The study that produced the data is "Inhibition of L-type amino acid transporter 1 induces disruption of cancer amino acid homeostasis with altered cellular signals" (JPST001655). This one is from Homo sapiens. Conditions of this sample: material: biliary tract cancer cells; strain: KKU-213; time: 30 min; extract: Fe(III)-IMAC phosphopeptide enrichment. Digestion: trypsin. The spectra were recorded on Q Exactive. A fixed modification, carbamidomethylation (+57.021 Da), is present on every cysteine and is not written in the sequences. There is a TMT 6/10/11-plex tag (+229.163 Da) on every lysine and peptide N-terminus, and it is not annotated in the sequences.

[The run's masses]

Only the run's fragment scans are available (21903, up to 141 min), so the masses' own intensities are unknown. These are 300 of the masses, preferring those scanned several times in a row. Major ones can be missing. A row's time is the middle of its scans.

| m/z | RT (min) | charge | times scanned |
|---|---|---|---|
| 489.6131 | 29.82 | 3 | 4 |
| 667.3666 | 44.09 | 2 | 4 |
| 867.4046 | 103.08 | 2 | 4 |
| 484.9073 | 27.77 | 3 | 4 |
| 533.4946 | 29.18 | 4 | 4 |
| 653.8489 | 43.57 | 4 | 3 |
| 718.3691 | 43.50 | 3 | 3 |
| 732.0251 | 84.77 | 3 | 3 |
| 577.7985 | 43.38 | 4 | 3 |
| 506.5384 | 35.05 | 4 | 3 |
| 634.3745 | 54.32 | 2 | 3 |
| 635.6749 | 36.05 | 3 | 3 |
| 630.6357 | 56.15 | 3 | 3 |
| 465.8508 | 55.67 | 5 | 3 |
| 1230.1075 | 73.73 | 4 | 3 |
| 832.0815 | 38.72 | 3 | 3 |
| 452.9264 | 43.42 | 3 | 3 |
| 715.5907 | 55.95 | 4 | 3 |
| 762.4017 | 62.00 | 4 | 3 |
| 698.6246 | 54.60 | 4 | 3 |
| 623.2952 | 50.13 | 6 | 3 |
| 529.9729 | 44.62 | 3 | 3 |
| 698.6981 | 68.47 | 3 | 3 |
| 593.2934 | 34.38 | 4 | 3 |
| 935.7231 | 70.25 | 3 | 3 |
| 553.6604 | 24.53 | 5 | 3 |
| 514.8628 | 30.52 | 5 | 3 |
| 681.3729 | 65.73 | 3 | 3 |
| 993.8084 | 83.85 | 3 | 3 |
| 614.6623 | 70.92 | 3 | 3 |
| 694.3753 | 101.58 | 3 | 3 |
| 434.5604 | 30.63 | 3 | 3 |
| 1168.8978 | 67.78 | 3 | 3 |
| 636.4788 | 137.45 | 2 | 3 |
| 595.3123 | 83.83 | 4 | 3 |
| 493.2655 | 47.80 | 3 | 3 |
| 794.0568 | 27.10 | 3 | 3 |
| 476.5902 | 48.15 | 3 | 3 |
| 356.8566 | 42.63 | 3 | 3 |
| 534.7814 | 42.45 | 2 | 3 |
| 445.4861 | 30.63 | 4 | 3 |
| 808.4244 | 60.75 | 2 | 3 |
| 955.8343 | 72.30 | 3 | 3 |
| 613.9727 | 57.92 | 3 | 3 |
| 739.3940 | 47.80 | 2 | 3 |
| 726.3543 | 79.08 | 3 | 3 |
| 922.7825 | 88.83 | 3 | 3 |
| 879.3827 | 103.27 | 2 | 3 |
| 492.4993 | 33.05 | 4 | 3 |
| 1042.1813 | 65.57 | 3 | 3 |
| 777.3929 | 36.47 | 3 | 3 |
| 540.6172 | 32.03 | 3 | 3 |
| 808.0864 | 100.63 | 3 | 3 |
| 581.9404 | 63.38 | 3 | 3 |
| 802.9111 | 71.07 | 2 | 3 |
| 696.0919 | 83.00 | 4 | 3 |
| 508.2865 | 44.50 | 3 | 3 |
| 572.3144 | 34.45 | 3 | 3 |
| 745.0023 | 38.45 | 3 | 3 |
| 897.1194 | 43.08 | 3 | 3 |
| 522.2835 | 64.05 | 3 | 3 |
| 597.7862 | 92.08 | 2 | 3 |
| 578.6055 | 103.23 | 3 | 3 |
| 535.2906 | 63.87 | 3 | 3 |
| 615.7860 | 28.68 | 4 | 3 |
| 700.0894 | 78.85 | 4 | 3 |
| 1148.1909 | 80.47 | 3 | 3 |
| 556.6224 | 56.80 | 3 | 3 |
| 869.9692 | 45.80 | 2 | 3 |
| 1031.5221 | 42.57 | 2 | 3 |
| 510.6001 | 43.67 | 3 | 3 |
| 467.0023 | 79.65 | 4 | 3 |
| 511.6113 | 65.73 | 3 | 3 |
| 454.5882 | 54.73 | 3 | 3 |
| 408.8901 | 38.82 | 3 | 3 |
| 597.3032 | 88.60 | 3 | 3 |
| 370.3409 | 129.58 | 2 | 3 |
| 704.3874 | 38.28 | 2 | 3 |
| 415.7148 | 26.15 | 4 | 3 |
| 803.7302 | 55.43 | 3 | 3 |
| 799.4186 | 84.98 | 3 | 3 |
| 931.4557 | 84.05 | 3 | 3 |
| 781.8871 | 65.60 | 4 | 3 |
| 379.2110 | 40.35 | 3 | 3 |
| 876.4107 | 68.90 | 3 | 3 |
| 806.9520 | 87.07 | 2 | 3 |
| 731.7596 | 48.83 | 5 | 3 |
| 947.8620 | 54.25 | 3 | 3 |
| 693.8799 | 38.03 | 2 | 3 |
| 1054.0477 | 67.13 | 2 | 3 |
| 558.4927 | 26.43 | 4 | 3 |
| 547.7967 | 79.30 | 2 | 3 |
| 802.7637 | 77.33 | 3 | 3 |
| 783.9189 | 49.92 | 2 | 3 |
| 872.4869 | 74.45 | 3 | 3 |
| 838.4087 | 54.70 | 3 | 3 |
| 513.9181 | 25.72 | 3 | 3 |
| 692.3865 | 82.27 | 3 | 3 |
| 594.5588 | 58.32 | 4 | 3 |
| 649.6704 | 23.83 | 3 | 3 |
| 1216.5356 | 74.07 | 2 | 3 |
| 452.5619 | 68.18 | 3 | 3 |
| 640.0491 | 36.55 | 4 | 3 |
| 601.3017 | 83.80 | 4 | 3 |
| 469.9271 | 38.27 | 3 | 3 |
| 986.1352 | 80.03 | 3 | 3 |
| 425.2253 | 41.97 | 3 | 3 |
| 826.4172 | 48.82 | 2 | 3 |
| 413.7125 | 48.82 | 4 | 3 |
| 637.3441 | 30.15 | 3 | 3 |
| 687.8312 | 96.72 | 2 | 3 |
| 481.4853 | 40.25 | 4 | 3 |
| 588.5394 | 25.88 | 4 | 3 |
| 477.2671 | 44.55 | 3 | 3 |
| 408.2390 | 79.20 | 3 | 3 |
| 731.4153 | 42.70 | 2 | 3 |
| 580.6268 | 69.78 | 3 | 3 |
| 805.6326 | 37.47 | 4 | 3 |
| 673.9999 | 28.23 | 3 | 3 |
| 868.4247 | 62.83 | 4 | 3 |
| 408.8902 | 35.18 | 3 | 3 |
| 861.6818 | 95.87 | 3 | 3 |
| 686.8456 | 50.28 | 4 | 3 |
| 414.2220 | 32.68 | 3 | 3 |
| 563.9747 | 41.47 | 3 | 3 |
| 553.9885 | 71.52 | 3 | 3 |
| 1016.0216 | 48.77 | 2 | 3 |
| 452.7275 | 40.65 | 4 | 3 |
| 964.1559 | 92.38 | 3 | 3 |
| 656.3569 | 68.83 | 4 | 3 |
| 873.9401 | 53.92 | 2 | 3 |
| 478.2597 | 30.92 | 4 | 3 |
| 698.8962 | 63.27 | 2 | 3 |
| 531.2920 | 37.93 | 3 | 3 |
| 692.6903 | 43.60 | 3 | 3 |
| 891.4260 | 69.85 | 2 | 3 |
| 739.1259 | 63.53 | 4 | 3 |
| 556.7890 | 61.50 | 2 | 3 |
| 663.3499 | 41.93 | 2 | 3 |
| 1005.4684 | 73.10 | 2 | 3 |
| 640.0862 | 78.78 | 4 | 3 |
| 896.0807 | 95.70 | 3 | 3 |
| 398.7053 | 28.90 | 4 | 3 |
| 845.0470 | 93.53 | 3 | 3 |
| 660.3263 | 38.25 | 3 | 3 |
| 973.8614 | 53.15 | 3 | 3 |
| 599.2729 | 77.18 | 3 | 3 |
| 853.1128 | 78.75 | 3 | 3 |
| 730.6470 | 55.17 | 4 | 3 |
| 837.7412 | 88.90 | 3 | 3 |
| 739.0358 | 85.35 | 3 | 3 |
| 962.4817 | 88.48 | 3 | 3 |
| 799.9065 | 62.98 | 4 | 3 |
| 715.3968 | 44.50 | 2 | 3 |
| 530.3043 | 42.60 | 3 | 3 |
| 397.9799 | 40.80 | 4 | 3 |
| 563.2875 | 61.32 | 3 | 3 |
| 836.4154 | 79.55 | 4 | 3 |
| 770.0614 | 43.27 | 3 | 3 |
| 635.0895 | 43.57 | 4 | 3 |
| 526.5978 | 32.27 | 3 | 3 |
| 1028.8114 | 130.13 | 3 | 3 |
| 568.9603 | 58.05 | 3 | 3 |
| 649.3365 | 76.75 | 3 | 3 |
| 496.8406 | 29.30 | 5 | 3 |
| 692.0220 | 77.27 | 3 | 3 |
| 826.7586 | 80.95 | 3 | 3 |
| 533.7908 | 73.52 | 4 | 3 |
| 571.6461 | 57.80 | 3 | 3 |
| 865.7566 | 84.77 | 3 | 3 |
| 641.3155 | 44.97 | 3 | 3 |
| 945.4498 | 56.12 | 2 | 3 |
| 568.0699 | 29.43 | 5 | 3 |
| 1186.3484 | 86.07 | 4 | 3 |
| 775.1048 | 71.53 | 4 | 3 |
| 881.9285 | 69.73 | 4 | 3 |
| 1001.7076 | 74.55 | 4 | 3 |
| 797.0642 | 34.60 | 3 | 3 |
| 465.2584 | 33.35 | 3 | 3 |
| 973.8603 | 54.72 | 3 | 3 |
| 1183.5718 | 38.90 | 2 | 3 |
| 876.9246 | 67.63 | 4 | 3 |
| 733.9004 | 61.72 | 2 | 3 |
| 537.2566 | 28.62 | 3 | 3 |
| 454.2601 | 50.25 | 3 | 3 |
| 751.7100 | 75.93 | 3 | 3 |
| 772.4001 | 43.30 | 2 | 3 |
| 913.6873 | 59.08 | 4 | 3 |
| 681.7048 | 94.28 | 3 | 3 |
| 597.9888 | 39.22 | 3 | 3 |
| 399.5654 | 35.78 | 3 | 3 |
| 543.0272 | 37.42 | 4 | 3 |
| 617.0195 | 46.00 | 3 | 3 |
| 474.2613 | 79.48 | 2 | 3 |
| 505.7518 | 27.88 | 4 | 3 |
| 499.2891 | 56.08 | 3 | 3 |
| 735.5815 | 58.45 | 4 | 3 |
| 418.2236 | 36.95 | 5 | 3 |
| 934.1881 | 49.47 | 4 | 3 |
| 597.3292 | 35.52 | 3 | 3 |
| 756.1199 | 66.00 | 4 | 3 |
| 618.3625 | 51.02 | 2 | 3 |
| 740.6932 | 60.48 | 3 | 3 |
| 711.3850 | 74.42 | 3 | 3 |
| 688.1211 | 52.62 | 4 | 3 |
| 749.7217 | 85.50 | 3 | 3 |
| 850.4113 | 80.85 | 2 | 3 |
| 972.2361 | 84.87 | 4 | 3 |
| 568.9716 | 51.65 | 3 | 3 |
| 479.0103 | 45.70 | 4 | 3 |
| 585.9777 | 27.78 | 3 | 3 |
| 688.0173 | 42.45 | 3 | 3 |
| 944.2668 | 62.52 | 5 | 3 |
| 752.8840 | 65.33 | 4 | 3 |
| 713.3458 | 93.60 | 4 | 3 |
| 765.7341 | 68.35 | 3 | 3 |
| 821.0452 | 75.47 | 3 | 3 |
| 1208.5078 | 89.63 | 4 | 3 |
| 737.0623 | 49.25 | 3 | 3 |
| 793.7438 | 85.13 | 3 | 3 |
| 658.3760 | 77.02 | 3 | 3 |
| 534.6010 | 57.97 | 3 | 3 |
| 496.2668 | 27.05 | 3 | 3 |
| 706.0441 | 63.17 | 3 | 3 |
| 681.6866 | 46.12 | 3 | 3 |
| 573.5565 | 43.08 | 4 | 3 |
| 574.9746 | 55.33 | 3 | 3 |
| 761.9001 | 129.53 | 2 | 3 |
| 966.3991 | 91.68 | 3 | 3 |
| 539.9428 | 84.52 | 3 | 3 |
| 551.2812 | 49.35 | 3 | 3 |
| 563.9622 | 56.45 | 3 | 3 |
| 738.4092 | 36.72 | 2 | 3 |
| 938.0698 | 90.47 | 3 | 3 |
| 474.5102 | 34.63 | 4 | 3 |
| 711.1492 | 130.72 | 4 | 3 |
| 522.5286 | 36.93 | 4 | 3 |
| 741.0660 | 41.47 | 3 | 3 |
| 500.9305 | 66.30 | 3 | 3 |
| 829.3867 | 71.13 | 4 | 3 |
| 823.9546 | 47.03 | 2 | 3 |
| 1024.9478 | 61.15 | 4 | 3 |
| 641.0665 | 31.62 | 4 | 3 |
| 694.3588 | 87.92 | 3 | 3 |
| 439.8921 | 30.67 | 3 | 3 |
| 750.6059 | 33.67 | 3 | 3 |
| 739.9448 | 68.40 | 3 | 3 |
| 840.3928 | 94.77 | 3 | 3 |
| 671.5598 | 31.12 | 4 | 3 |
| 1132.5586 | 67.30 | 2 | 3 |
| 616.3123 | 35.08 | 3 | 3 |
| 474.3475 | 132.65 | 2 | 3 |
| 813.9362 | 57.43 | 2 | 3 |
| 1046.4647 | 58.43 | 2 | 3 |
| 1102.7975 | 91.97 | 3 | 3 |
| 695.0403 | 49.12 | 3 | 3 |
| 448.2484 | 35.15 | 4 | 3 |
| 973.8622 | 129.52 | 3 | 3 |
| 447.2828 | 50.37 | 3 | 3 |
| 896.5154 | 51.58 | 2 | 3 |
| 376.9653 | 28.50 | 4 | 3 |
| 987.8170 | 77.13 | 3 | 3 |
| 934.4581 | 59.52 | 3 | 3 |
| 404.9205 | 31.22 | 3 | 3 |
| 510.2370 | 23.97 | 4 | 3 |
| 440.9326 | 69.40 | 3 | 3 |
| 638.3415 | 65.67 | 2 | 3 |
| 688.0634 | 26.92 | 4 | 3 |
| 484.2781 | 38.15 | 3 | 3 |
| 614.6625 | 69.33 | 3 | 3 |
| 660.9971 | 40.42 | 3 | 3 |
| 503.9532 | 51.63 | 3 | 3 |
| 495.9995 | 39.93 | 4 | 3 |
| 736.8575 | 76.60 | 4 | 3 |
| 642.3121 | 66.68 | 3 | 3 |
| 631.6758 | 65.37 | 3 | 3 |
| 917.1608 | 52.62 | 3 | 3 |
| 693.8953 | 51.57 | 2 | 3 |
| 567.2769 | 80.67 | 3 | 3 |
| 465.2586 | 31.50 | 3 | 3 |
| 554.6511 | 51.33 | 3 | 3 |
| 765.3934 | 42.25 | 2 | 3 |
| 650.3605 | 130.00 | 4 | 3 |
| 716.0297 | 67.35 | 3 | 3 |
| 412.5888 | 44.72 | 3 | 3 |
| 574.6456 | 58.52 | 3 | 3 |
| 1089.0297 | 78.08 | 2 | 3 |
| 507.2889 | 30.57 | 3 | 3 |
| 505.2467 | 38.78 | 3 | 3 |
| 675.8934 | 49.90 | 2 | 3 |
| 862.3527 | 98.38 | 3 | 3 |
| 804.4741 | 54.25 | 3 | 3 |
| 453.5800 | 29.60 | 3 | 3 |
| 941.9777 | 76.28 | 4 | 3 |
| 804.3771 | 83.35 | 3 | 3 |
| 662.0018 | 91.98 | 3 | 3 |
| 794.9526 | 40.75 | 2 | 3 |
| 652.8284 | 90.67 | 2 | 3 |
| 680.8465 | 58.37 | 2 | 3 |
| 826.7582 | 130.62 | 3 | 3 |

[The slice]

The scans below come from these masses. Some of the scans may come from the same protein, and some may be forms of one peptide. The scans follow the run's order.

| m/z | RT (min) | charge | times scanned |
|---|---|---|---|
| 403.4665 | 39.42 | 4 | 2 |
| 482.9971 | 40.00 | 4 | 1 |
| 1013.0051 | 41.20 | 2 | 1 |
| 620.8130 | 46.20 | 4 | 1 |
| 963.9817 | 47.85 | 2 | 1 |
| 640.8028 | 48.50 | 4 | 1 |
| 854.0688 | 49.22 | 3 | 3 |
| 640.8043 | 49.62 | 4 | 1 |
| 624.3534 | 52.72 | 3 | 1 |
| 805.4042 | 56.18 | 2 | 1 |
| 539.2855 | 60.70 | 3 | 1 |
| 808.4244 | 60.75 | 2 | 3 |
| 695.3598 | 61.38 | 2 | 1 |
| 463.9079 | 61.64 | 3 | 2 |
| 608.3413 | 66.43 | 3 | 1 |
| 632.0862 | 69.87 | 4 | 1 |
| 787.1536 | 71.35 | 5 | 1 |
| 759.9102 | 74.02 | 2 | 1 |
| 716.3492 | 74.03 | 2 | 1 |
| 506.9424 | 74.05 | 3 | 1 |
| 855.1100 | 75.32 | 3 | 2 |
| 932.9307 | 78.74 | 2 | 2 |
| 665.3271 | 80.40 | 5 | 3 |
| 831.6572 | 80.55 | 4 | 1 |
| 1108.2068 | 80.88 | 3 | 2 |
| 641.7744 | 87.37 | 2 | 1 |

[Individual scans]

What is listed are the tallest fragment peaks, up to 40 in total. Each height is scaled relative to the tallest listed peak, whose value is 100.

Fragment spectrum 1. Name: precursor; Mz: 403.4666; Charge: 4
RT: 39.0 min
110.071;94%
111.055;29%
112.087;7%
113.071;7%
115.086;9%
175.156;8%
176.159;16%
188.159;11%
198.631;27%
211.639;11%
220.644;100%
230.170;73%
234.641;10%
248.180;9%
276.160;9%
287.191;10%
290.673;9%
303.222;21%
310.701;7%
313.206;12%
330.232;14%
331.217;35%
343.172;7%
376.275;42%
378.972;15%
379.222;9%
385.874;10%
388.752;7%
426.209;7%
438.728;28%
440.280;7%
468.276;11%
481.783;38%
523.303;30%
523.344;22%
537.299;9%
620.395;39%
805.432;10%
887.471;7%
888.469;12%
Proposed peptides:
#1 THT[Phospho]GERPFK (prob. 80%)
#2 THS[Phospho]AERPFK (prob. 15%)
More than one sequence is compatible with the scan.
Labelled peaks (first sequence):
- 110.071: imm(H)
- 112.087: imm(R-NH3)
- 230.170: tag ion
- 234.641: b2++
- 276.160: b3-H3PO4++
- 303.222: a1+
- 310.701: y3++
- 331.217: b1+
- 343.172: int GER
- 376.275: y1+
- 378.972: p-H3PO4++++
- 379.222: p-H3PO4++++ iso1
- 388.752: y4++
- 440.280: a2+
- 468.276: b2+
- 481.783: y6++
- 523.303: y7-H3PO4++
- 523.344: y2+
- 620.395: y3+

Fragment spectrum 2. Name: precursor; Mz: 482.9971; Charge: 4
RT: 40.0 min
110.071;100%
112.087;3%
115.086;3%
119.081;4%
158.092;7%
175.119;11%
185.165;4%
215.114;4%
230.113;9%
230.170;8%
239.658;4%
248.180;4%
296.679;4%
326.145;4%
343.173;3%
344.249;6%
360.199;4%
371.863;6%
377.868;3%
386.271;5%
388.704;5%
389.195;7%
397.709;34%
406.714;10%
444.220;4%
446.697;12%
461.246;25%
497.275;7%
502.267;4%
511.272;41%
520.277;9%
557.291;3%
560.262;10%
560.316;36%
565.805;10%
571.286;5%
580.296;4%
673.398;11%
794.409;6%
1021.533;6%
Proposed peptides:
#1 RHS[Phospho]SDINHLVTQGR (prob. 90%)
#2 RHSS[Phospho]DINHLVTQGR (prob. 5%)
The doubt is over which residue is modified.
Labelled peaks (first sequence):
- 110.071: imm(H)
- 112.087: imm(R-NH3)
- 158.092: y1-NH3+
- 175.119: y1+
- 215.114: y2-NH3+
- 230.113: int TQ
- 230.170: tag ion
- 296.679: b3-H3PO4++
- 343.173: y3-NH3+
- 360.199: y3+
- 386.271: b1+
- 397.709: b5-H3PO4++
- 444.220: y4-NH3+
- 446.697: b5++
- 461.246: y4+
- 511.272: b7-H3PO4++
- 560.262: b7++
- 560.316: y5+
- 673.398: y6+
- 794.409: b5-H3PO4+
- 1021.533: b7-H3PO4+

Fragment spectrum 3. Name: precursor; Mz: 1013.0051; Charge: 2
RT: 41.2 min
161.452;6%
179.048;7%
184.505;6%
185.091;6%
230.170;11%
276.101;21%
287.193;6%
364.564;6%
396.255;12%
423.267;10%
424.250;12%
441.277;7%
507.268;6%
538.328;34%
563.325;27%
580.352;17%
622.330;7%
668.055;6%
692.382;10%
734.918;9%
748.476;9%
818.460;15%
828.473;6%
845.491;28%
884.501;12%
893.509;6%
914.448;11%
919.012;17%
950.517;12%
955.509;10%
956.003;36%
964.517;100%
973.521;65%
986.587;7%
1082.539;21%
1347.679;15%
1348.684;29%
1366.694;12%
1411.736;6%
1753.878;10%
Proposed peptides:
#1 GHRPVS[Phospho]PAPGASGLRPC (prob. 90%)
Labelled peaks:
- 179.048: y1+
- 230.170: tag ion
- 276.101: y2+
- 287.193: b1+
- 396.255: a2+
- 424.250: b2+
- 563.325: b3-NH3+
- 580.352: b3+
- 845.491: b6-H3PO4+
- 914.448: y9+
- 1082.539: y11+
- 1347.679: y14-H3PO4+

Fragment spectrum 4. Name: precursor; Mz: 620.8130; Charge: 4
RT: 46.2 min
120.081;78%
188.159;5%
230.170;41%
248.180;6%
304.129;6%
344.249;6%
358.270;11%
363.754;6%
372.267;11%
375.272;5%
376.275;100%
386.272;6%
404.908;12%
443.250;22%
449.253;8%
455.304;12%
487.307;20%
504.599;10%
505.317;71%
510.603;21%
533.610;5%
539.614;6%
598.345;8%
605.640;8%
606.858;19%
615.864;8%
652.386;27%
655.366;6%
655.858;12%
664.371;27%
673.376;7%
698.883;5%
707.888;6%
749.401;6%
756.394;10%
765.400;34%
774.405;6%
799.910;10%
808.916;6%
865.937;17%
Proposed peptides:
#1 RKPS[Phospho]TSDDSDSNFEK (prob. 85%)
#2 RKPSTS[Phospho]DDSDSNFEK (prob. 10%)
#3 RKPST[Phospho]SDDSDSNFEK (prob. 5%)
The doubt is over which residue is modified.
Labelled peaks (first sequence):
- 120.081: imm(F)
- 230.170: tag ion
- 363.754: b2-NH3++
- 372.267: b2++
- 376.275: y1+
- 386.272: b1+
- 455.304: b4-H3PO4++
- 487.307: y2-H2O+
- 505.317: y2+
- 606.858: b7-H3PO4++
- 652.386: y3+
- 664.371: b8-H3PO4++
- 707.888: b9-H3PO4++
- 749.401: y4-NH3+
- 765.400: b10-H3PO4++
- 808.916: b11-H3PO4++
- 865.937: b12-H3PO4++

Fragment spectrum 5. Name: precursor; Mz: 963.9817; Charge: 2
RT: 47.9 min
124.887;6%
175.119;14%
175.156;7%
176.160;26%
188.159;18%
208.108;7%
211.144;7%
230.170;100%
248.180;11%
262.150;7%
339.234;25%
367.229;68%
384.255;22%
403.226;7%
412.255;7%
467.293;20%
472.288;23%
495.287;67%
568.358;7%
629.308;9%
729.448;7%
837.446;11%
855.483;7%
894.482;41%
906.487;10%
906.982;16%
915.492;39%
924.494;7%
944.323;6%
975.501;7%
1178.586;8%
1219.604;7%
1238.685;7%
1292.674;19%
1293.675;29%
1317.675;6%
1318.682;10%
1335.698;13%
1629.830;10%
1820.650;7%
Proposed peptides:
#1 HQPWQS[Phospho]PERPLSR (prob. 99%)
Labelled peaks:
- 175.119: y1+
- 230.170: tag ion
- 262.150: y2+
- 339.234: a1+
- 367.229: b1+
- 467.293: a2+
- 472.288: y4+
- 495.287: b2+
- 975.501: b6-H3PO4+

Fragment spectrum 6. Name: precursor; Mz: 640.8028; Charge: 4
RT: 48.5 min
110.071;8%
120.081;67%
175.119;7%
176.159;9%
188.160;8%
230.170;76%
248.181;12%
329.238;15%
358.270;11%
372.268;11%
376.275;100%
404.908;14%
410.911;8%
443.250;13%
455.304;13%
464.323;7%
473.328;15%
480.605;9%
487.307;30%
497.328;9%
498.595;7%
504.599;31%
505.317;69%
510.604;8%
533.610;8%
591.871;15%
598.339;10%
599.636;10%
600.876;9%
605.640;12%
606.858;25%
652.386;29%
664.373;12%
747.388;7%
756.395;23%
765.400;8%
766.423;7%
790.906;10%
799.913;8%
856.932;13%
Against scan 4, this peptide measures about 79.96 Da heavier. Shared peaks include scan 4's b2++, y1+, y2+ and y3+.
Proposed peptides:
#1 RKPS[Phospho]TSDDSDS[Phospho]NFEK (prob. 80%)
#2 RKPS[Phospho]TSDDS[Phospho]DSNFEK (prob. 5%)
#3 RKPSTS[Phospho]DDSDS[Phospho]NFEK (prob. 5%)
The doubt is over which residue is modified.
Labelled peaks (first sequence):
- 120.081: imm(F)
- 230.170: tag ion
- 372.268: b2++
- 376.275: y1+
- 455.304: b4-H3PO4++
- 487.307: y2-H2O+
- 505.317: y2+
- 606.858: b7-H3PO4++
- 652.386: y3+
- 664.373: b8-H3PO4++
- 765.400: b10-H3PO4++
- 766.423: y4+

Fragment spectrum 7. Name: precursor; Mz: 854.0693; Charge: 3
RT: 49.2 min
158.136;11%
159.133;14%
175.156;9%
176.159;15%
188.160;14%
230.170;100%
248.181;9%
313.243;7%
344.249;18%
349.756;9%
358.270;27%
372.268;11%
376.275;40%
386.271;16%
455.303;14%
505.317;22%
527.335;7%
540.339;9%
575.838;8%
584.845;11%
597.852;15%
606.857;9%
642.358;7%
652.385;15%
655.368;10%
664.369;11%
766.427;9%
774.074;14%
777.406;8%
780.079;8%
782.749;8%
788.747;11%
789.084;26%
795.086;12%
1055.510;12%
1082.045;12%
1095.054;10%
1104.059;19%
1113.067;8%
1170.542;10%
Against scan 4, this peptide measures about 79.96 Da heavier. Recurring here: that scan's b1+, b2++, y1+, y2+ and y3+.
Proposed peptides:
#1 RKPS[Phospho]TSDDS[Phospho]DSNFEK (prob. 50%)
#2 RKPS[Phospho]TSDDSDS[Phospho]NFEK (prob. 35%)
The doubt is over which residue is modified.
Labelled peaks (first sequence):
- 230.170: tag ion
- 372.268: b2++
- 376.275: y1+
- 386.271: b1+
- 455.303: b4-H3PO4++
- 505.317: y2+
- 606.857: b7-H3PO4++
- 652.385: y3+
- 664.369: b8-H3PO4++
- 766.427: y4+

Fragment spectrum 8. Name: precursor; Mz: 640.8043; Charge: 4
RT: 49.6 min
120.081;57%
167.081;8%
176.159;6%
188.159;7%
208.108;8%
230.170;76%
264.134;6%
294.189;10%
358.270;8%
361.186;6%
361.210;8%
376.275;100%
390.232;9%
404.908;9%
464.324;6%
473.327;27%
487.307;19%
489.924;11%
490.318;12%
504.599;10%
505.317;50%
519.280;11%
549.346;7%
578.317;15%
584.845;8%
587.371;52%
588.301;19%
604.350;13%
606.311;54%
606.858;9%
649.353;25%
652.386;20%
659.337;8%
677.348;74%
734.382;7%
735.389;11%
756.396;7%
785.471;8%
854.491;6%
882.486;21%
Proposed peptides:
#1 RKPSTS[Phospho]DDS[Phospho]DSNFEK (prob. 25%)
#2 RKPS[Phospho]TSDDS[Phospho]DSNFEK (prob. 15%)
#3 RKPSTS[Phospho]DDSDS[Phospho]NFEK (prob. 15%)
#4 RKPST[Phospho]SDDS[Phospho]DSNFEK (prob. 15%)
The doubt is over which residue is modified.
Labelled peaks (first sequence):
- 120.081: imm(F)
- 230.170: tag ion
- 358.270: a1+
- 376.275: y1+
- 487.307: y2-H2O+
- 505.317: y2+
- 549.346: b6-H3PO4++
- 606.858: b7-H3PO4++
- 652.386: y3+

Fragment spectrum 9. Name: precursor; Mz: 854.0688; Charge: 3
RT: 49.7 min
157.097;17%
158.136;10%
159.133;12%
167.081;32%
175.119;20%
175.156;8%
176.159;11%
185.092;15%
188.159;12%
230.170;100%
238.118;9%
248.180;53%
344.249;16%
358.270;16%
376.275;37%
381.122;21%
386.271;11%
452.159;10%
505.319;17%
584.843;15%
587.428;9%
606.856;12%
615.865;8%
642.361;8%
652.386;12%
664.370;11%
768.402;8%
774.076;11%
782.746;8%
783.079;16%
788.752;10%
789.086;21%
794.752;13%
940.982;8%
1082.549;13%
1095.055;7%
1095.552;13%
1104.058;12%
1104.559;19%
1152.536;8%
Proposed peptides:
#1 RKPSTS[Phospho]DDS[Phospho]DSNFEK (prob. 25%)
#2 RKPSTS[Phospho]DDSDS[Phospho]NFEK (prob. 15%)
#3 RKPS[Phospho]TSDDS[Phospho]DSNFEK (prob. 15%)
#4 RKPST[Phospho]SDDS[Phospho]DSNFEK (prob. 15%)
The doubt is over which residue is modified.
Labelled peaks (first sequence):
- 230.170: tag ion
- 358.270: a1+
- 376.275: y1+
- 386.271: b1+
- 505.319: y2+
- 606.856: b7-H3PO4++
- 652.386: y3+
- 664.370: b8-H3PO4++
- 1152.536: y8-H3PO4+

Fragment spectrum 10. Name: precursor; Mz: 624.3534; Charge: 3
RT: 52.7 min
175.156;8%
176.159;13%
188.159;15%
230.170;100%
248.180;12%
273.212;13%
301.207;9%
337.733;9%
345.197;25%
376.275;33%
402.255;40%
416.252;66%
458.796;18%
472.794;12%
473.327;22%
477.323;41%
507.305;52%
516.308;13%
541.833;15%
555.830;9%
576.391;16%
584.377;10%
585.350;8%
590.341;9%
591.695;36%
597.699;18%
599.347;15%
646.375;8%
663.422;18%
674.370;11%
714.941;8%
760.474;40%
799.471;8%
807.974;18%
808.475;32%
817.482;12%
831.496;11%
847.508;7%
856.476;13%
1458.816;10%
Proposed peptides:
#1 DKEIS[Phospho]PSVTK (prob. 99%)
Labelled peaks:
- 230.170: tag ion
- 345.197: b1+
- 376.275: y1+
- 416.252: b3++
- 472.794: b4++
- 477.323: y2+
- 507.305: b5-H3PO4++
- 555.830: b6-H3PO4++
- 576.391: y3+
- 591.695: p-H3PO4+++
- 599.347: b7-H3PO4++
- 663.422: y4+
- 714.941: y9-H3PO4++
- 760.474: y5+
- 831.496: b3+

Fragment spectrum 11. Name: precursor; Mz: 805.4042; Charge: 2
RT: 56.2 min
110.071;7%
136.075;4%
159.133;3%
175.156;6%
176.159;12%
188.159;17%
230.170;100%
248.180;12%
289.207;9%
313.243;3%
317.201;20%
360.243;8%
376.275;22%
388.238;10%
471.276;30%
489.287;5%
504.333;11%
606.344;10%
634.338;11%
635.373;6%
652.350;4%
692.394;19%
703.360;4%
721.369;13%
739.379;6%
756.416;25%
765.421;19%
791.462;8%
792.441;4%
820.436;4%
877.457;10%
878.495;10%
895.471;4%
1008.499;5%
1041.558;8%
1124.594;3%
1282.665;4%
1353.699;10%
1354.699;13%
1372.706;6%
Proposed peptides:
#1 SAT[Phospho]YSVGMQK (prob. 75%)
#2 SATYS[Phospho]VGMQK (prob. 25%)
The doubt is over which residue is modified.
Labelled peaks (first sequence):
- 136.075: imm(Y)
- 230.170: tag ion
- 289.207: a1+
- 317.201: b1+
- 360.243: a2+
- 376.275: y1+
- 388.238: b2+
- 471.276: b3-H3PO4+
- 504.333: y2+
- 634.338: b4-H3PO4+
- 635.373: y3+
- 692.394: y4+
- 721.369: b5-H3PO4+
- 756.416: p-H3PO4++
- 791.462: y5+
- 820.436: b6-H3PO4+
- 877.457: b7-H3PO4+
- 878.495: y6+
- 1008.499: b8-H3PO4+
- 1041.558: y7+
- 1124.594: y8-H3PO4+

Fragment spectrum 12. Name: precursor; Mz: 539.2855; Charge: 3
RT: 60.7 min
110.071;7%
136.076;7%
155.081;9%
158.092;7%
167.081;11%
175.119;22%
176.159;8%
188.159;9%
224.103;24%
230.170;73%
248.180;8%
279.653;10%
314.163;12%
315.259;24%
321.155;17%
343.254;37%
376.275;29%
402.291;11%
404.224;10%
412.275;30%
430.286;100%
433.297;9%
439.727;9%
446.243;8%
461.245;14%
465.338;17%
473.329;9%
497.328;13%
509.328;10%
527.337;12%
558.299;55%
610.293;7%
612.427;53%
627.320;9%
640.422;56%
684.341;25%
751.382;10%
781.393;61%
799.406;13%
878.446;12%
Proposed peptides:
#1 LSPLPPGS[Phospho]PGSAAR (prob. 99%)
Labelled peaks:
- 155.081: int PG
- 158.092: y1-NH3+
- 175.119: y1+
- 230.170: tag ion
- 279.653: y6++
- 314.163: y7-H3PO4++
- 315.259: a1+
- 343.254: b1+
- 402.291: a2+
- 404.224: y4+
- 412.275: b2-H2O+
- 430.286: b2+
- 439.727: y10-H3PO4++
- 461.245: y5+
- 509.328: b3-H2O+
- 527.337: b3+
- 558.299: y6+
- 612.427: a4+
- 627.320: y7-H3PO4+
- 640.422: b4+
- 684.341: y8-H3PO4+
- 781.393: y9-H3PO4+
- 878.446: y10-H3PO4+

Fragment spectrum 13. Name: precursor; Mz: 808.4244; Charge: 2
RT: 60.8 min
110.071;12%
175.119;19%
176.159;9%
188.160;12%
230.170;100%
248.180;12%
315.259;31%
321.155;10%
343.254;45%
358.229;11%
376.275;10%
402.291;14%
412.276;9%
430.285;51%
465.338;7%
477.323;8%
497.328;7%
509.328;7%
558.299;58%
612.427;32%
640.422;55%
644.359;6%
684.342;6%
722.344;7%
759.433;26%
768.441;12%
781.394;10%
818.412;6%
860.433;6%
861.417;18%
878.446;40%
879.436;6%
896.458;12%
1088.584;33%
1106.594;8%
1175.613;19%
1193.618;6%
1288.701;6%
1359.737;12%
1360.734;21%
The same neutral mass as scan 12, in a different charge state and at about the same time. Recurring here: that scan's b1+, b2+, b4+, y1+ and y6+.
Proposed peptides:
#1 LSPLPPGS[Phospho]PGSAAR (prob. 99%)
Labelled peaks:
- 175.119: y1+
- 230.170: tag ion
- 315.259: a1+
- 343.254: b1+
- 402.291: a2+
- 412.276: b2-H2O+
- 430.285: b2+
- 509.328: b3-H2O+
- 558.299: y6+
- 612.427: a4+
- 640.422: b4+
- 684.342: y8-H3PO4+
- 759.433: p-H3PO4++
- 781.394: y9-H3PO4+
- 878.446: y10-H3PO4+
- 1088.584: y12-H3PO4+
- 1175.613: y13-H3PO4+

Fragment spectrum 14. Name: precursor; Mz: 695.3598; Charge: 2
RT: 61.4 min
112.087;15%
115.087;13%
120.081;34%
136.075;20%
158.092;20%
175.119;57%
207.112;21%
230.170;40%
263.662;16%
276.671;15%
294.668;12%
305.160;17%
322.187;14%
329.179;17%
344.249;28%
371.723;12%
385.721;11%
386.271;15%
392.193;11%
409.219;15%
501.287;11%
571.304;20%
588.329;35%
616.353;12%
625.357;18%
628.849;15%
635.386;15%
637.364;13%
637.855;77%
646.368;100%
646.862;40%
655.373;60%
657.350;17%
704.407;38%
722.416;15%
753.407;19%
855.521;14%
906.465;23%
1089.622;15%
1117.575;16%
Proposed peptides:
#1 RSDS[Phospho]LLSFR (prob. 99%)
Labelled peaks:
- 112.087: imm(R-NH3)
- 120.081: imm(F)
- 158.092: y1-NH3+
- 175.119: y1+
- 230.170: tag ion
- 305.160: y2-NH3+
- 322.187: y2+
- 329.179: b4-H3PO4++
- 385.721: b5-H3PO4++
- 386.271: b1+
- 392.193: y3-NH3+
- 409.219: y3+
- 571.304: b3-NH3+
- 588.329: b3+
- 635.386: y5+
- 646.368: p-H3PO4++
- 657.350: b4-H3PO4+
- 704.407: y6-H3PO4+
- 906.465: y8-H3PO4+

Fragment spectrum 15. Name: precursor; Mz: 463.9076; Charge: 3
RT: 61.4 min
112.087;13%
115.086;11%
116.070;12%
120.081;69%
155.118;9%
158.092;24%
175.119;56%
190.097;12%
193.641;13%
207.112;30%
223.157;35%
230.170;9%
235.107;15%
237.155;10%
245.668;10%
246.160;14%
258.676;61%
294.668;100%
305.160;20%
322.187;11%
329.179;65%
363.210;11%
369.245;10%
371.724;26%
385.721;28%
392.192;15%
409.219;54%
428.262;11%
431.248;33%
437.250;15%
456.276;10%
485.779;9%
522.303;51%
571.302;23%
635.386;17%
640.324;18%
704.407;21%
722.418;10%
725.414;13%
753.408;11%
The same neutral mass as scan 14, in a different charge state and at about the same time. Shared peaks include scan 14's y1+, y2+, y3+ and y5+.
Proposed peptides:
#1 RSDS[Phospho]LLSFR (prob. 99%)
Labelled peaks:
- 112.087: imm(R-NH3)
- 120.081: imm(F)
- 158.092: y1-NH3+
- 175.119: y1+
- 193.641: b1++
- 207.112: int SF-CO
- 230.170: tag ion
- 235.107: int SF
- 237.155: b2++
- 294.668: b3++
- 305.160: y2-NH3+
- 322.187: y2+
- 329.179: b4-H3PO4++
- 385.721: b5-H3PO4++
- 392.192: y3-NH3+
- 409.219: y3+
- 431.248: p-H3PO4+++
- 456.276: b2-NH3+
- 485.779: b7-H3PO4++
- 522.303: y4+
- 571.302: b3-NH3+
- 635.386: y5+
- 704.407: y6-H3PO4+

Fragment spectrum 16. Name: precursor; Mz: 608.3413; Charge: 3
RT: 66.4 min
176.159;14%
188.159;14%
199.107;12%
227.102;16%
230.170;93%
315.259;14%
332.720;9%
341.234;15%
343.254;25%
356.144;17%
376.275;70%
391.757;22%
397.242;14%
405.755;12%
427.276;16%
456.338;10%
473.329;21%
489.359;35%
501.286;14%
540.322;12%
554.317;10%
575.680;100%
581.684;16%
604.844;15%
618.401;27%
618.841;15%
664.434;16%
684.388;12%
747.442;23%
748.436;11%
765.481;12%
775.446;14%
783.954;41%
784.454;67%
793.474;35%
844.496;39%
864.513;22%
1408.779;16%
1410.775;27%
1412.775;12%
Proposed peptides:
#1 LLS[Phospho]REAPEELK (prob. 99%)
Labelled peaks:
- 199.107: int PE-CO
- 227.102: int PE
- 230.170: tag ion
- 315.259: a1+
- 341.234: b4-H3PO4++
- 343.254: b1+
- 356.144: int PEE
- 376.275: y1+
- 405.755: b5-H3PO4++
- 456.338: b2+
- 489.359: y2+
- 554.317: b8-H3PO4++
- 575.680: p-H3PO4+++
- 618.401: y3+
- 618.841: b9-H3PO4++
- 747.442: y4+
- 844.496: y5+

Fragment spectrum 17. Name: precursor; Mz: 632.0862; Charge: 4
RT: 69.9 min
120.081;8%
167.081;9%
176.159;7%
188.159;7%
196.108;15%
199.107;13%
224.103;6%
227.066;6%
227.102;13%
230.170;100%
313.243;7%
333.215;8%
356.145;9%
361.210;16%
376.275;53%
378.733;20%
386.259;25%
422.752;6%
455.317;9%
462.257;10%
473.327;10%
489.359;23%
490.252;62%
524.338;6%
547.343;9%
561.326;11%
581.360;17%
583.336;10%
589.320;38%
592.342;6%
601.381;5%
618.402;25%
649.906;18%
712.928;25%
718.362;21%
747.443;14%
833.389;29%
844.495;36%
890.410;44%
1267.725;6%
Proposed peptides:
#1 MEVEDGLGS[Phospho]PKPEEIK (prob. 99%)
Labelled peaks:
- 199.107: int PE-CO
- 227.102: int PE
- 230.170: tag ion
- 333.215: a1+
- 356.145: int PEE
- 361.210: b1+
- 376.275: y1+
- 422.752: y5++
- 455.317: int PK
- 462.257: a2+
- 489.359: y2+
- 490.252: b2+
- 561.326: a3+
- 589.320: b3+
- 601.381: y6++
- 618.402: y3+
- 649.906: y7++
- 712.928: y9-H3PO4++
- 718.362: b4+
- 747.443: y4+
- 833.389: b5+
- 844.495: y5+
- 890.410: b6+

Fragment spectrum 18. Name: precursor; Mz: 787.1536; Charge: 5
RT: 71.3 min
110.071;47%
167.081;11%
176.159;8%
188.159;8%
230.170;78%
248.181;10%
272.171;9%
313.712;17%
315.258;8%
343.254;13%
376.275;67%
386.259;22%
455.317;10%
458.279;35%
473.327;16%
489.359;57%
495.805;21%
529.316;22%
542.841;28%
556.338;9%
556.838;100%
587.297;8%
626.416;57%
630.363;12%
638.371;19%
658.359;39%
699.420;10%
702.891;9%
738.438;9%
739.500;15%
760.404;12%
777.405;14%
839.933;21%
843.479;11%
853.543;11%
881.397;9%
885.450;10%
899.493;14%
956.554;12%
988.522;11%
Proposed peptides:
#1 LDAEPKPCS[Phospho]DTNS[Phospho]DS[Phospho]PDEGLDHNIHIK (prob. 60%)
#2 LDAEPKPCS[Phospho]DT[Phospho]NSDS[Phospho]PDEGLDHNIHIK (prob. 25%)
#3 LDAEPKPCS[Phospho]DT[Phospho]NS[Phospho]DSPDEGLDHNIHIK (prob. 10%)
The doubt is over which residue is modified.
Labelled peaks (first sequence):
- 110.071: imm(H)
- 230.170: tag ion
- 313.712: y3++
- 315.258: a1+
- 343.254: b1+
- 376.275: y1+
- 455.317: int PK
- 458.279: b2+
- 489.359: y2+
- 495.805: y6++
- 529.316: b3+
- 556.838: b6++
- 626.416: y3+
- 630.363: a4+
- 638.371: y9++
- 658.359: b4+
- 702.891: y10++
- 739.500: y4+
- 760.404: y11++
- 777.405: b10-H3PO4++
- 853.543: y5+

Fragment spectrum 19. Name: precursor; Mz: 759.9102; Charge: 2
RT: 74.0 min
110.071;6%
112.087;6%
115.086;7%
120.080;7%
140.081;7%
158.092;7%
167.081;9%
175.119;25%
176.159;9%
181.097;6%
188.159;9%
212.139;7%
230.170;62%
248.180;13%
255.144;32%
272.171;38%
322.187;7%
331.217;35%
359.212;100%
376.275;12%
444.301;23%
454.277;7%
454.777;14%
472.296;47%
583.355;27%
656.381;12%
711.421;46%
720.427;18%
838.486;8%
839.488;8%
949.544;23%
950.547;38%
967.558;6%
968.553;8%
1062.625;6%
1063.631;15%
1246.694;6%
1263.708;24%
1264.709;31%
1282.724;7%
Proposed peptides:
#1 EIPSLS[Phospho]PTIPR (prob. 98%)
Labelled peaks:
- 112.087: imm(R-NH3)
- 158.092: y1-NH3+
- 175.119: y1+
- 230.170: tag ion
- 255.144: y2-NH3+
- 272.171: y2+
- 331.217: a1+
- 359.212: b1+
- 444.301: a2+
- 472.296: b2+
- 583.355: y5+
- 656.381: b4+
- 838.486: b6-H3PO4+
- 839.488: b6-H3PO4+ iso1
- 949.544: y9-H3PO4+
- 1062.625: y10-H3PO4+

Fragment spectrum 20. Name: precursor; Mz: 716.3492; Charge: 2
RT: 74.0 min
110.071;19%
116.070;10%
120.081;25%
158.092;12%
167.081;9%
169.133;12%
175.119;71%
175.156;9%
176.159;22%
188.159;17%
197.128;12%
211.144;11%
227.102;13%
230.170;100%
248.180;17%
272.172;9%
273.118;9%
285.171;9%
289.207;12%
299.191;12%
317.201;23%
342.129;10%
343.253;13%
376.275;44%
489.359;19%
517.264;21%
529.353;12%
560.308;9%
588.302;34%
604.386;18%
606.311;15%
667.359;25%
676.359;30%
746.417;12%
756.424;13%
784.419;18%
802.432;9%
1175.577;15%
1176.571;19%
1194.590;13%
Proposed peptides:
#1 SMS[Phospho]APVIFDR (prob. 85%)
#2 S[Phospho]MSAPVIFDR (prob. 15%)
The doubt is over which residue is modified.
Labelled peaks (first sequence):
- 120.081: imm(F)
- 158.092: y1-NH3+
- 175.119: y1+
- 230.170: tag ion
- 273.118: y2-NH3+
- 289.207: a1+
- 317.201: b1+
- 517.264: b3-H3PO4+
- 588.302: b4-H3PO4+
- 667.359: p-H3PO4++
- 746.417: y6+
- 784.419: b6-H3PO4+

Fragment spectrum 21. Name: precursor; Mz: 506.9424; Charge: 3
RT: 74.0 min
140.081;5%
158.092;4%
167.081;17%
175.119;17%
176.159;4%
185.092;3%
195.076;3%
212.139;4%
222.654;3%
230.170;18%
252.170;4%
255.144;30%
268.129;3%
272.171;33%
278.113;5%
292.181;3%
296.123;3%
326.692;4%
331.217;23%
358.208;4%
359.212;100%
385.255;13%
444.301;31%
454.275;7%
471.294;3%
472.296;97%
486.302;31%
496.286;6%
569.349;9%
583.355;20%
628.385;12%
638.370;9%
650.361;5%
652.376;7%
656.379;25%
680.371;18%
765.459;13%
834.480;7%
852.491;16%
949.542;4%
The same neutral mass as scan 19, in a different charge state and at about the same time. Recurring here: scan 19's b1+, b2+, b4+, y1+, y2+ and y5+.
Proposed peptides:
#1 EIPSLS[Phospho]PTIPR (prob. 99%)
Labelled peaks:
- 158.092: y1-NH3+
- 167.081: int PS-H2O
- 175.119: y1+
- 185.092: int PS
- 230.170: tag ion
- 255.144: y2-NH3+
- 272.171: y2+
- 292.181: y5++
- 326.692: y6-H3PO4++
- 331.217: a1+
- 359.212: b1+
- 385.255: y3+
- 444.301: a2+
- 472.296: b2+
- 486.302: y4+
- 569.349: b3+
- 583.355: y5+
- 628.385: a4+
- 638.370: b4-H2O+
- 652.376: y6-H3PO4+
- 656.379: b4+
- 765.459: y7-H3PO4+
- 852.491: y8-H3PO4+
- 949.542: y9-H3PO4+

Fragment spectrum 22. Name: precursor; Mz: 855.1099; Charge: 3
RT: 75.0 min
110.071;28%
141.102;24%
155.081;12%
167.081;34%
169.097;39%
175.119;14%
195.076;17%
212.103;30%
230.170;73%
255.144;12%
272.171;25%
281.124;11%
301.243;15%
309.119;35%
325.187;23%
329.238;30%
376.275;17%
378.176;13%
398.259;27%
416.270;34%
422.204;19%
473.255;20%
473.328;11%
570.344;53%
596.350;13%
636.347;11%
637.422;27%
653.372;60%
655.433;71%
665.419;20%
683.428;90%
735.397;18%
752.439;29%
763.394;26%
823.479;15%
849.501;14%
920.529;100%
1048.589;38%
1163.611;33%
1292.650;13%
Proposed peptides: no confident match

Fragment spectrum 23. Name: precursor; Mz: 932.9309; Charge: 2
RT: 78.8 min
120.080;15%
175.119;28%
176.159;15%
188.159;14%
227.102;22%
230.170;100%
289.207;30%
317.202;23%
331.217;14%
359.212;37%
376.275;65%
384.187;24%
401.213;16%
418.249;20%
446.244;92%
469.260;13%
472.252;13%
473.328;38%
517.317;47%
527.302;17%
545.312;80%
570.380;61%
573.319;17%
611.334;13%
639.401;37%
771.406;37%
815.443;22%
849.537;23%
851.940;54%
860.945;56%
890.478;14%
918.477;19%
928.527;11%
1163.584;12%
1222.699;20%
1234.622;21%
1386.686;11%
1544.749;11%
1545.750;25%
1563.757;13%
Proposed peptides:
#1 SM[Oxidation]S[Phospho]AAFCSLLAPER (prob. 85%)
Labelled peaks:
- 120.080: imm(F)
- 175.119: y1+
- 230.170: tag ion
- 289.207: a1+
- 317.202: b1+
- 384.187: y3-NH3+
- 401.213: y3+
- 472.252: y4+
- 1163.584: y10+
- 1234.622: y11+

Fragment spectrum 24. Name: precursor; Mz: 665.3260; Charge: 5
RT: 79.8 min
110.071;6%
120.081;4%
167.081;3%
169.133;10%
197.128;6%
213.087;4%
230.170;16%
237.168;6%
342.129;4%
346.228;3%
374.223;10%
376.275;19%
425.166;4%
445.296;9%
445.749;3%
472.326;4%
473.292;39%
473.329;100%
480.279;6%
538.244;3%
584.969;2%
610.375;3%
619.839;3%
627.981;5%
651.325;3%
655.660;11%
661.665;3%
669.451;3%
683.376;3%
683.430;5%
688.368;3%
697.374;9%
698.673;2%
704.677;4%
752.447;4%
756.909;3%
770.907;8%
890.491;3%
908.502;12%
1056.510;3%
Proposed peptides:
#1 GSVPLS[Phospho]SS[Phospho]PPATHFPDETEITNPVPK (prob. 15%)
#2 GSVPLSSS[Phospho]PPATHFPDETEIT[Phospho]NPVPK (prob. 15%)
#3 GSVPLSS[Phospho]S[Phospho]PPATHFPDETEITNPVPK (prob. 15%)
#4 GSVPLSSS[Phospho]PPATHFPDET[Phospho]EITNPVPK (prob. 10%)
The doubt is over which residue is modified.
Labelled peaks (first sequence):
- 110.071: imm(H)
- 120.081: imm(F)
- 169.133: int VP-CO
- 197.128: int VP
- 213.087: int PD
- 230.170: tag ion
- 237.168: y2++
- 342.129: int PDE
- 346.228: a2+
- 374.223: b2+
- 376.275: y1+
- 445.296: a3+
- 473.292: b3+
- 473.329: y2+
- 651.325: int PPATHF
- 669.451: y4+
- 683.430: b5+
- 752.447: b6-H3PO4+

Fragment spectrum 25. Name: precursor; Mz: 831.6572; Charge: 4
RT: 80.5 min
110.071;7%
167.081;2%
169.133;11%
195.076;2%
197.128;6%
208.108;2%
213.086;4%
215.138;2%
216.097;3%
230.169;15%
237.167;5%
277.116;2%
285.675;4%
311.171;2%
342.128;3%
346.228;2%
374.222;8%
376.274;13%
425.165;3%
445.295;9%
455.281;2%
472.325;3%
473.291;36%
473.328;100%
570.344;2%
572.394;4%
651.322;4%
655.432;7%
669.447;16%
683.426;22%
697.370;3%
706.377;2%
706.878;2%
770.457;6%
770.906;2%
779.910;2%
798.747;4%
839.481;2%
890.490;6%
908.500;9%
Proposed peptides:
#1 GSVPLSS[Phospho]S[Phospho]PPATHFPDETEITNPVPK isolated at M+1 (prob. 25%)
#2 GSVPLSSS[Phospho]PPATHFPDETEIT[Phospho]NPVPK isolated at M+1 (prob. 25%)
#3 GSVPLSSS[Phospho]PPATHFPDET[Phospho]EITNPVPK isolated at M+1 (prob. 15%)
#4 GSVPLSSS[Phospho]PPAT[Phospho]HFPDETEITNPVPK isolated at M+1 (prob. 10%)
The doubt is over which residue is modified.
Labelled peaks (first sequence):
- 110.071: imm(H)
- 169.133: int VP-CO
- 197.128: int VP
- 213.086: int PD
- 215.138: int IT
- 216.097: int TN
- 230.169: tag ion
- 237.167: y2++
- 311.171: int NPV
- 342.128: int PDE
- 346.228: a2+
- 374.222: b2+
- 376.274: y1+
- 445.295: a3+
- 455.281: b3-H2O+
- 473.291: b3+
- 473.328: y2+
- 570.344: b4+
- 572.394: y3+
- 651.322: int PPATHF
- 655.432: a5+
- 669.447: y4+
- 683.426: b5+
- 770.457: b6+
- 839.481: b7-H3PO4+

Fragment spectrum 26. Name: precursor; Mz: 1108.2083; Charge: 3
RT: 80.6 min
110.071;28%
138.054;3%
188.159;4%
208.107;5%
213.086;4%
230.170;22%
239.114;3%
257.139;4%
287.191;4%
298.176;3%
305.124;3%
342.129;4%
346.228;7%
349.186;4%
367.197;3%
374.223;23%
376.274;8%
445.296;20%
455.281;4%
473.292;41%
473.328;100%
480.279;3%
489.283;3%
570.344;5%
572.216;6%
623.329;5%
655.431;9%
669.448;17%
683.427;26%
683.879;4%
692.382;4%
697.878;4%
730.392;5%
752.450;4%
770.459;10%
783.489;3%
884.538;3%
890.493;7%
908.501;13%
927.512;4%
Proposed peptides:
#1 GSVPLSSS[Phospho]PPATHFPDET[Phospho]EITNPVPK (prob. 35%)
#2 GSVPLSS[Phospho]S[Phospho]PPATHFPDETEITNPVPK (prob. 20%)
#3 GSVPLSSS[Phospho]PPAT[Phospho]HFPDETEITNPVPK (prob. 15%)
#4 GSVPLSS[Phospho]SPPATHFPDET[Phospho]EITNPVPK (prob. 5%)
The doubt is over which residue is modified.
Labelled peaks (first sequence):
- 110.071: imm(H)
- 213.086: int PD
- 230.170: tag ion
- 239.114: int TH
- 287.191: b1+
- 298.176: int PLS
- 342.129: int PDE
- 346.228: a2+
- 367.197: int PPAT
- 374.223: b2+
- 376.274: y1+
- 445.296: a3+
- 455.281: b3-H2O+
- 473.292: b3+
- 473.328: y2+
- 570.344: b4+
- 655.431: a5+
- 669.448: y4+
- 683.427: b5+
- 752.450: b6-H2O+
- 770.459: b6+
- 783.489: y5+
- 884.538: y6+

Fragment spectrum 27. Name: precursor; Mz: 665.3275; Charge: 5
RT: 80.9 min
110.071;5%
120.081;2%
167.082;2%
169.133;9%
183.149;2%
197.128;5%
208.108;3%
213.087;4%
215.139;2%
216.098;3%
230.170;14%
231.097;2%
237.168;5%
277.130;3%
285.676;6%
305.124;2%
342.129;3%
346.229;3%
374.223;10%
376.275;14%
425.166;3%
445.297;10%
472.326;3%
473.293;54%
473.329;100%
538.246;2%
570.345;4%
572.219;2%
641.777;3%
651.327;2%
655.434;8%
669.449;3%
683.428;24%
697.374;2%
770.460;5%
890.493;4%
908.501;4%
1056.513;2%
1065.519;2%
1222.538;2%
Proposed peptides:
#1 GSVPLSSS[Phospho]PPATHFPDETEIT[Phospho]NPVPK (prob. 25%)
#2 GSVPLSS[Phospho]S[Phospho]PPATHFPDETEITNPVPK (prob. 20%)
#3 GSVPLSSS[Phospho]PPATHFPDET[Phospho]EITNPVPK (prob. 15%)
#4 GSVPLSSS[Phospho]PPAT[Phospho]HFPDETEITNPVPK (prob. 10%)
The doubt is over which residue is modified.
Labelled peaks (first sequence):
- 110.071: imm(H)
- 120.081: imm(F)
- 169.133: int VP-CO
- 197.128: int VP
- 213.087: int PD
- 230.170: tag ion
- 231.097: int ET
- 237.168: y2++
- 342.129: int PDE
- 346.229: a2+
- 374.223: b2+
- 376.275: y1+
- 445.297: a3+
- 473.293: b3+
- 473.329: y2+
- 570.345: b4+
- 572.219: int PDETE
- 651.327: int PPATHF
- 655.434: a5+
- 669.449: y4+
- 683.428: b5+
- 770.460: b6+

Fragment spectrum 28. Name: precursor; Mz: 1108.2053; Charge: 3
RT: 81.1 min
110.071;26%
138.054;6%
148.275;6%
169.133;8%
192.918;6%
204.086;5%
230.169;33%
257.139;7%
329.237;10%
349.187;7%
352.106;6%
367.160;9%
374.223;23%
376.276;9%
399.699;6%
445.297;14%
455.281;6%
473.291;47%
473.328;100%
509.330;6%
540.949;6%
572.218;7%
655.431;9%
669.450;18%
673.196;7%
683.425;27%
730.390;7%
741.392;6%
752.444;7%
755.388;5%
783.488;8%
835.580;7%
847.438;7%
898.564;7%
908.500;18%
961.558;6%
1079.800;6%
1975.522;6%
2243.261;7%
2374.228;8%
Proposed peptides:
#1 GSVPLS[Phospho]SS[Phospho]PPATHFPDETEITNPVPK (prob. 15%)
#2 GSVPLSSS[Phospho]PPATHFPDETEIT[Phospho]NPVPK (prob. 15%)
#3 GSVPLSS[Phospho]S[Phospho]PPATHFPDETEITNPVPK (prob. 10%)
#4 GSVPLSSS[Phospho]PPATHFPDET[Phospho]EITNPVPK (prob. 10%)
The doubt is over which residue is modified.
Labelled peaks (first sequence):
- 110.071: imm(H)
- 230.169: tag ion
- 374.223: b2+
- 376.276: y1+
- 445.297: a3+
- 455.281: b3-H2O+
- 473.291: b3+
- 473.328: y2+
- 572.218: int PDETE
- 655.431: a5+
- 669.450: y4+
- 683.425: b5+
- 752.444: b6-H3PO4+
- 783.488: y5+

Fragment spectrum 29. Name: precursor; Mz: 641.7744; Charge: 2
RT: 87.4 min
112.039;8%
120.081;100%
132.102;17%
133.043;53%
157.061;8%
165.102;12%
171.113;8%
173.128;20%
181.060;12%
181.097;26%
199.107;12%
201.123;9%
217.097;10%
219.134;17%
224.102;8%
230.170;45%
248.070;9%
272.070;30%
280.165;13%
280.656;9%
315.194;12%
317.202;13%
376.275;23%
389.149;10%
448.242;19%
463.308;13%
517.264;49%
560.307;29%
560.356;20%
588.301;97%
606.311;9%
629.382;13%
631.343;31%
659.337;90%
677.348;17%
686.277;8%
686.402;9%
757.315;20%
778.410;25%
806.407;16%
Proposed peptides:
#1 SMS[Phospho]AAFCSL (prob. 99%)
Labelled peaks:
- 120.081: imm(F)
- 132.102: y1+
- 133.043: imm(C(cam))
- 201.123: y2-H2O+
- 219.134: y2+
- 230.170: tag ion
- 248.070: int CS
- 317.202: b1+
- 448.242: b2+
- 517.264: b3-H3PO4+
- 588.301: b4-H3PO4+
- 659.337: b5-H3PO4+
- 686.277: b4+
- 757.315: b5+
- 806.407: b6-H3PO4+

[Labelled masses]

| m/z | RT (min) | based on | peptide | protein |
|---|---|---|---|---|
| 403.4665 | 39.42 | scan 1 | THT[Phospho]GERPFK (uncertain) | ZNF777 (or a close relative), if the peptide is right |
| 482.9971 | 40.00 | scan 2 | RHS[Phospho]SDINHLVTQGR (site uncertain) | FNBP1L |
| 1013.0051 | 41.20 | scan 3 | GHRPVS[Phospho]PAPGASGLRPC | RLF |
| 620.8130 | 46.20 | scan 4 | RKPS[Phospho]TSDDSDSNFEK (site uncertain) | TOP2A |
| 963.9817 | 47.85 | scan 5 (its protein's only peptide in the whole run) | HQPWQS[Phospho]PERPLSR | ELAC2 (rests on one peptide) |
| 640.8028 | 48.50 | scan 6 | RKPS[Phospho]TSDDSDS[Phospho]NFEK (site uncertain) | TOP2A |
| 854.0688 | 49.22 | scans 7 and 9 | RKPS[Phospho]TSDDS[Phospho]DSNFEK (site uncertain) | TOP2A |
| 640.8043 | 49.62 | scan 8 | RKPSTS[Phospho]DDS[Phospho]DSNFEK (only a guess) | TOP2A, if the peptide is right |
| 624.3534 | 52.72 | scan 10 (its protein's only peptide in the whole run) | DKEIS[Phospho]PSVTK | RYBP (rests on one peptide) |
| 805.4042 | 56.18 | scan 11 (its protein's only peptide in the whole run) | SAT[Phospho]YSVGMQK (site uncertain) | RHPN2 (or a close relative) (rests on one peptide) |
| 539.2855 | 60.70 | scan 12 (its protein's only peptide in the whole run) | LSPLPPGS[Phospho]PGSAAR | AEBP2 (rests on one peptide) |
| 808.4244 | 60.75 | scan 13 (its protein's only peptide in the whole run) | LSPLPPGS[Phospho]PGSAAR | AEBP2 (rests on one peptide) |
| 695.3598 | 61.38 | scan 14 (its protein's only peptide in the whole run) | RSDS[Phospho]LLSFR | CDC42EP1 (rests on one peptide) |
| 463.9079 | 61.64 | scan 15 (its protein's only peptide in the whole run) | RSDS[Phospho]LLSFR | CDC42EP1 (rests on one peptide) |
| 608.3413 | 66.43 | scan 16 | LLS[Phospho]REAPEELK | MED13L |
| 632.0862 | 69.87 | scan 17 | MEVEDGLGS[Phospho]PKPEEIK | MED13L |
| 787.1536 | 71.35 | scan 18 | LDAEPKPCS[Phospho]DTNS[Phospho]DS[Phospho]PDEGLDHNIHIK (site uncertain) | RLF |
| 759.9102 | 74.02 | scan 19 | EIPSLS[Phospho]PTIPR | ZNF777 |
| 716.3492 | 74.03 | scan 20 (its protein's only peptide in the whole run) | SMS[Phospho]APVIFDR (site uncertain) | SNX2 (rests on one peptide) |
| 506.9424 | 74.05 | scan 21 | EIPSLS[Phospho]PTIPR | ZNF777 |
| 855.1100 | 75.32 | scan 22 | unassigned | - |
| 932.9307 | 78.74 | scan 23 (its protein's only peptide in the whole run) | SM[Oxidation]S[Phospho]AAFCSLLAPER | RIN1 (rests on one peptide) |
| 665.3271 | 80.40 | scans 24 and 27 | GSVPLSSS[Phospho]PPATHFPDETEIT[Phospho]NPVPK (only a guess) | TOP2A, if the peptide is right |
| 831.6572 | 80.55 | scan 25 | GSVPLSS[Phospho]S[Phospho]PPATHFPDETEITNPVPK isolated at M+1 (only a guess) | TOP2A, if the peptide is right |
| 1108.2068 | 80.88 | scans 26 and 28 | GSVPLSSS[Phospho]PPATHFPDET[Phospho]EITNPVPK (only a guess) | TOP2A, if the peptide is right |
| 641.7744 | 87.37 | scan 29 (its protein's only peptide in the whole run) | SMS[Phospho]AAFCSL | RIN1 (rests on one peptide) |

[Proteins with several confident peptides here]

- Scans 3 and 18: 2 peptides of Zinc finger protein Rlf (RLF, Q13129). These scans cover residues 36-52 and 1008-1034 of its 1914 residues.
- Scans 16 and 17: 2 peptides of Mediator of RNA polymerase II transcription subunit 13-like (MED13L, Q71F56). These scans cover residues 915-930 and 2081-2091 of its 2210 residues.
- Scans 23 and 29: 2 peptides of Ras and Rab interactor 1 (RIN1, Q13671). These scans cover residues 349-362 of its 783 residues.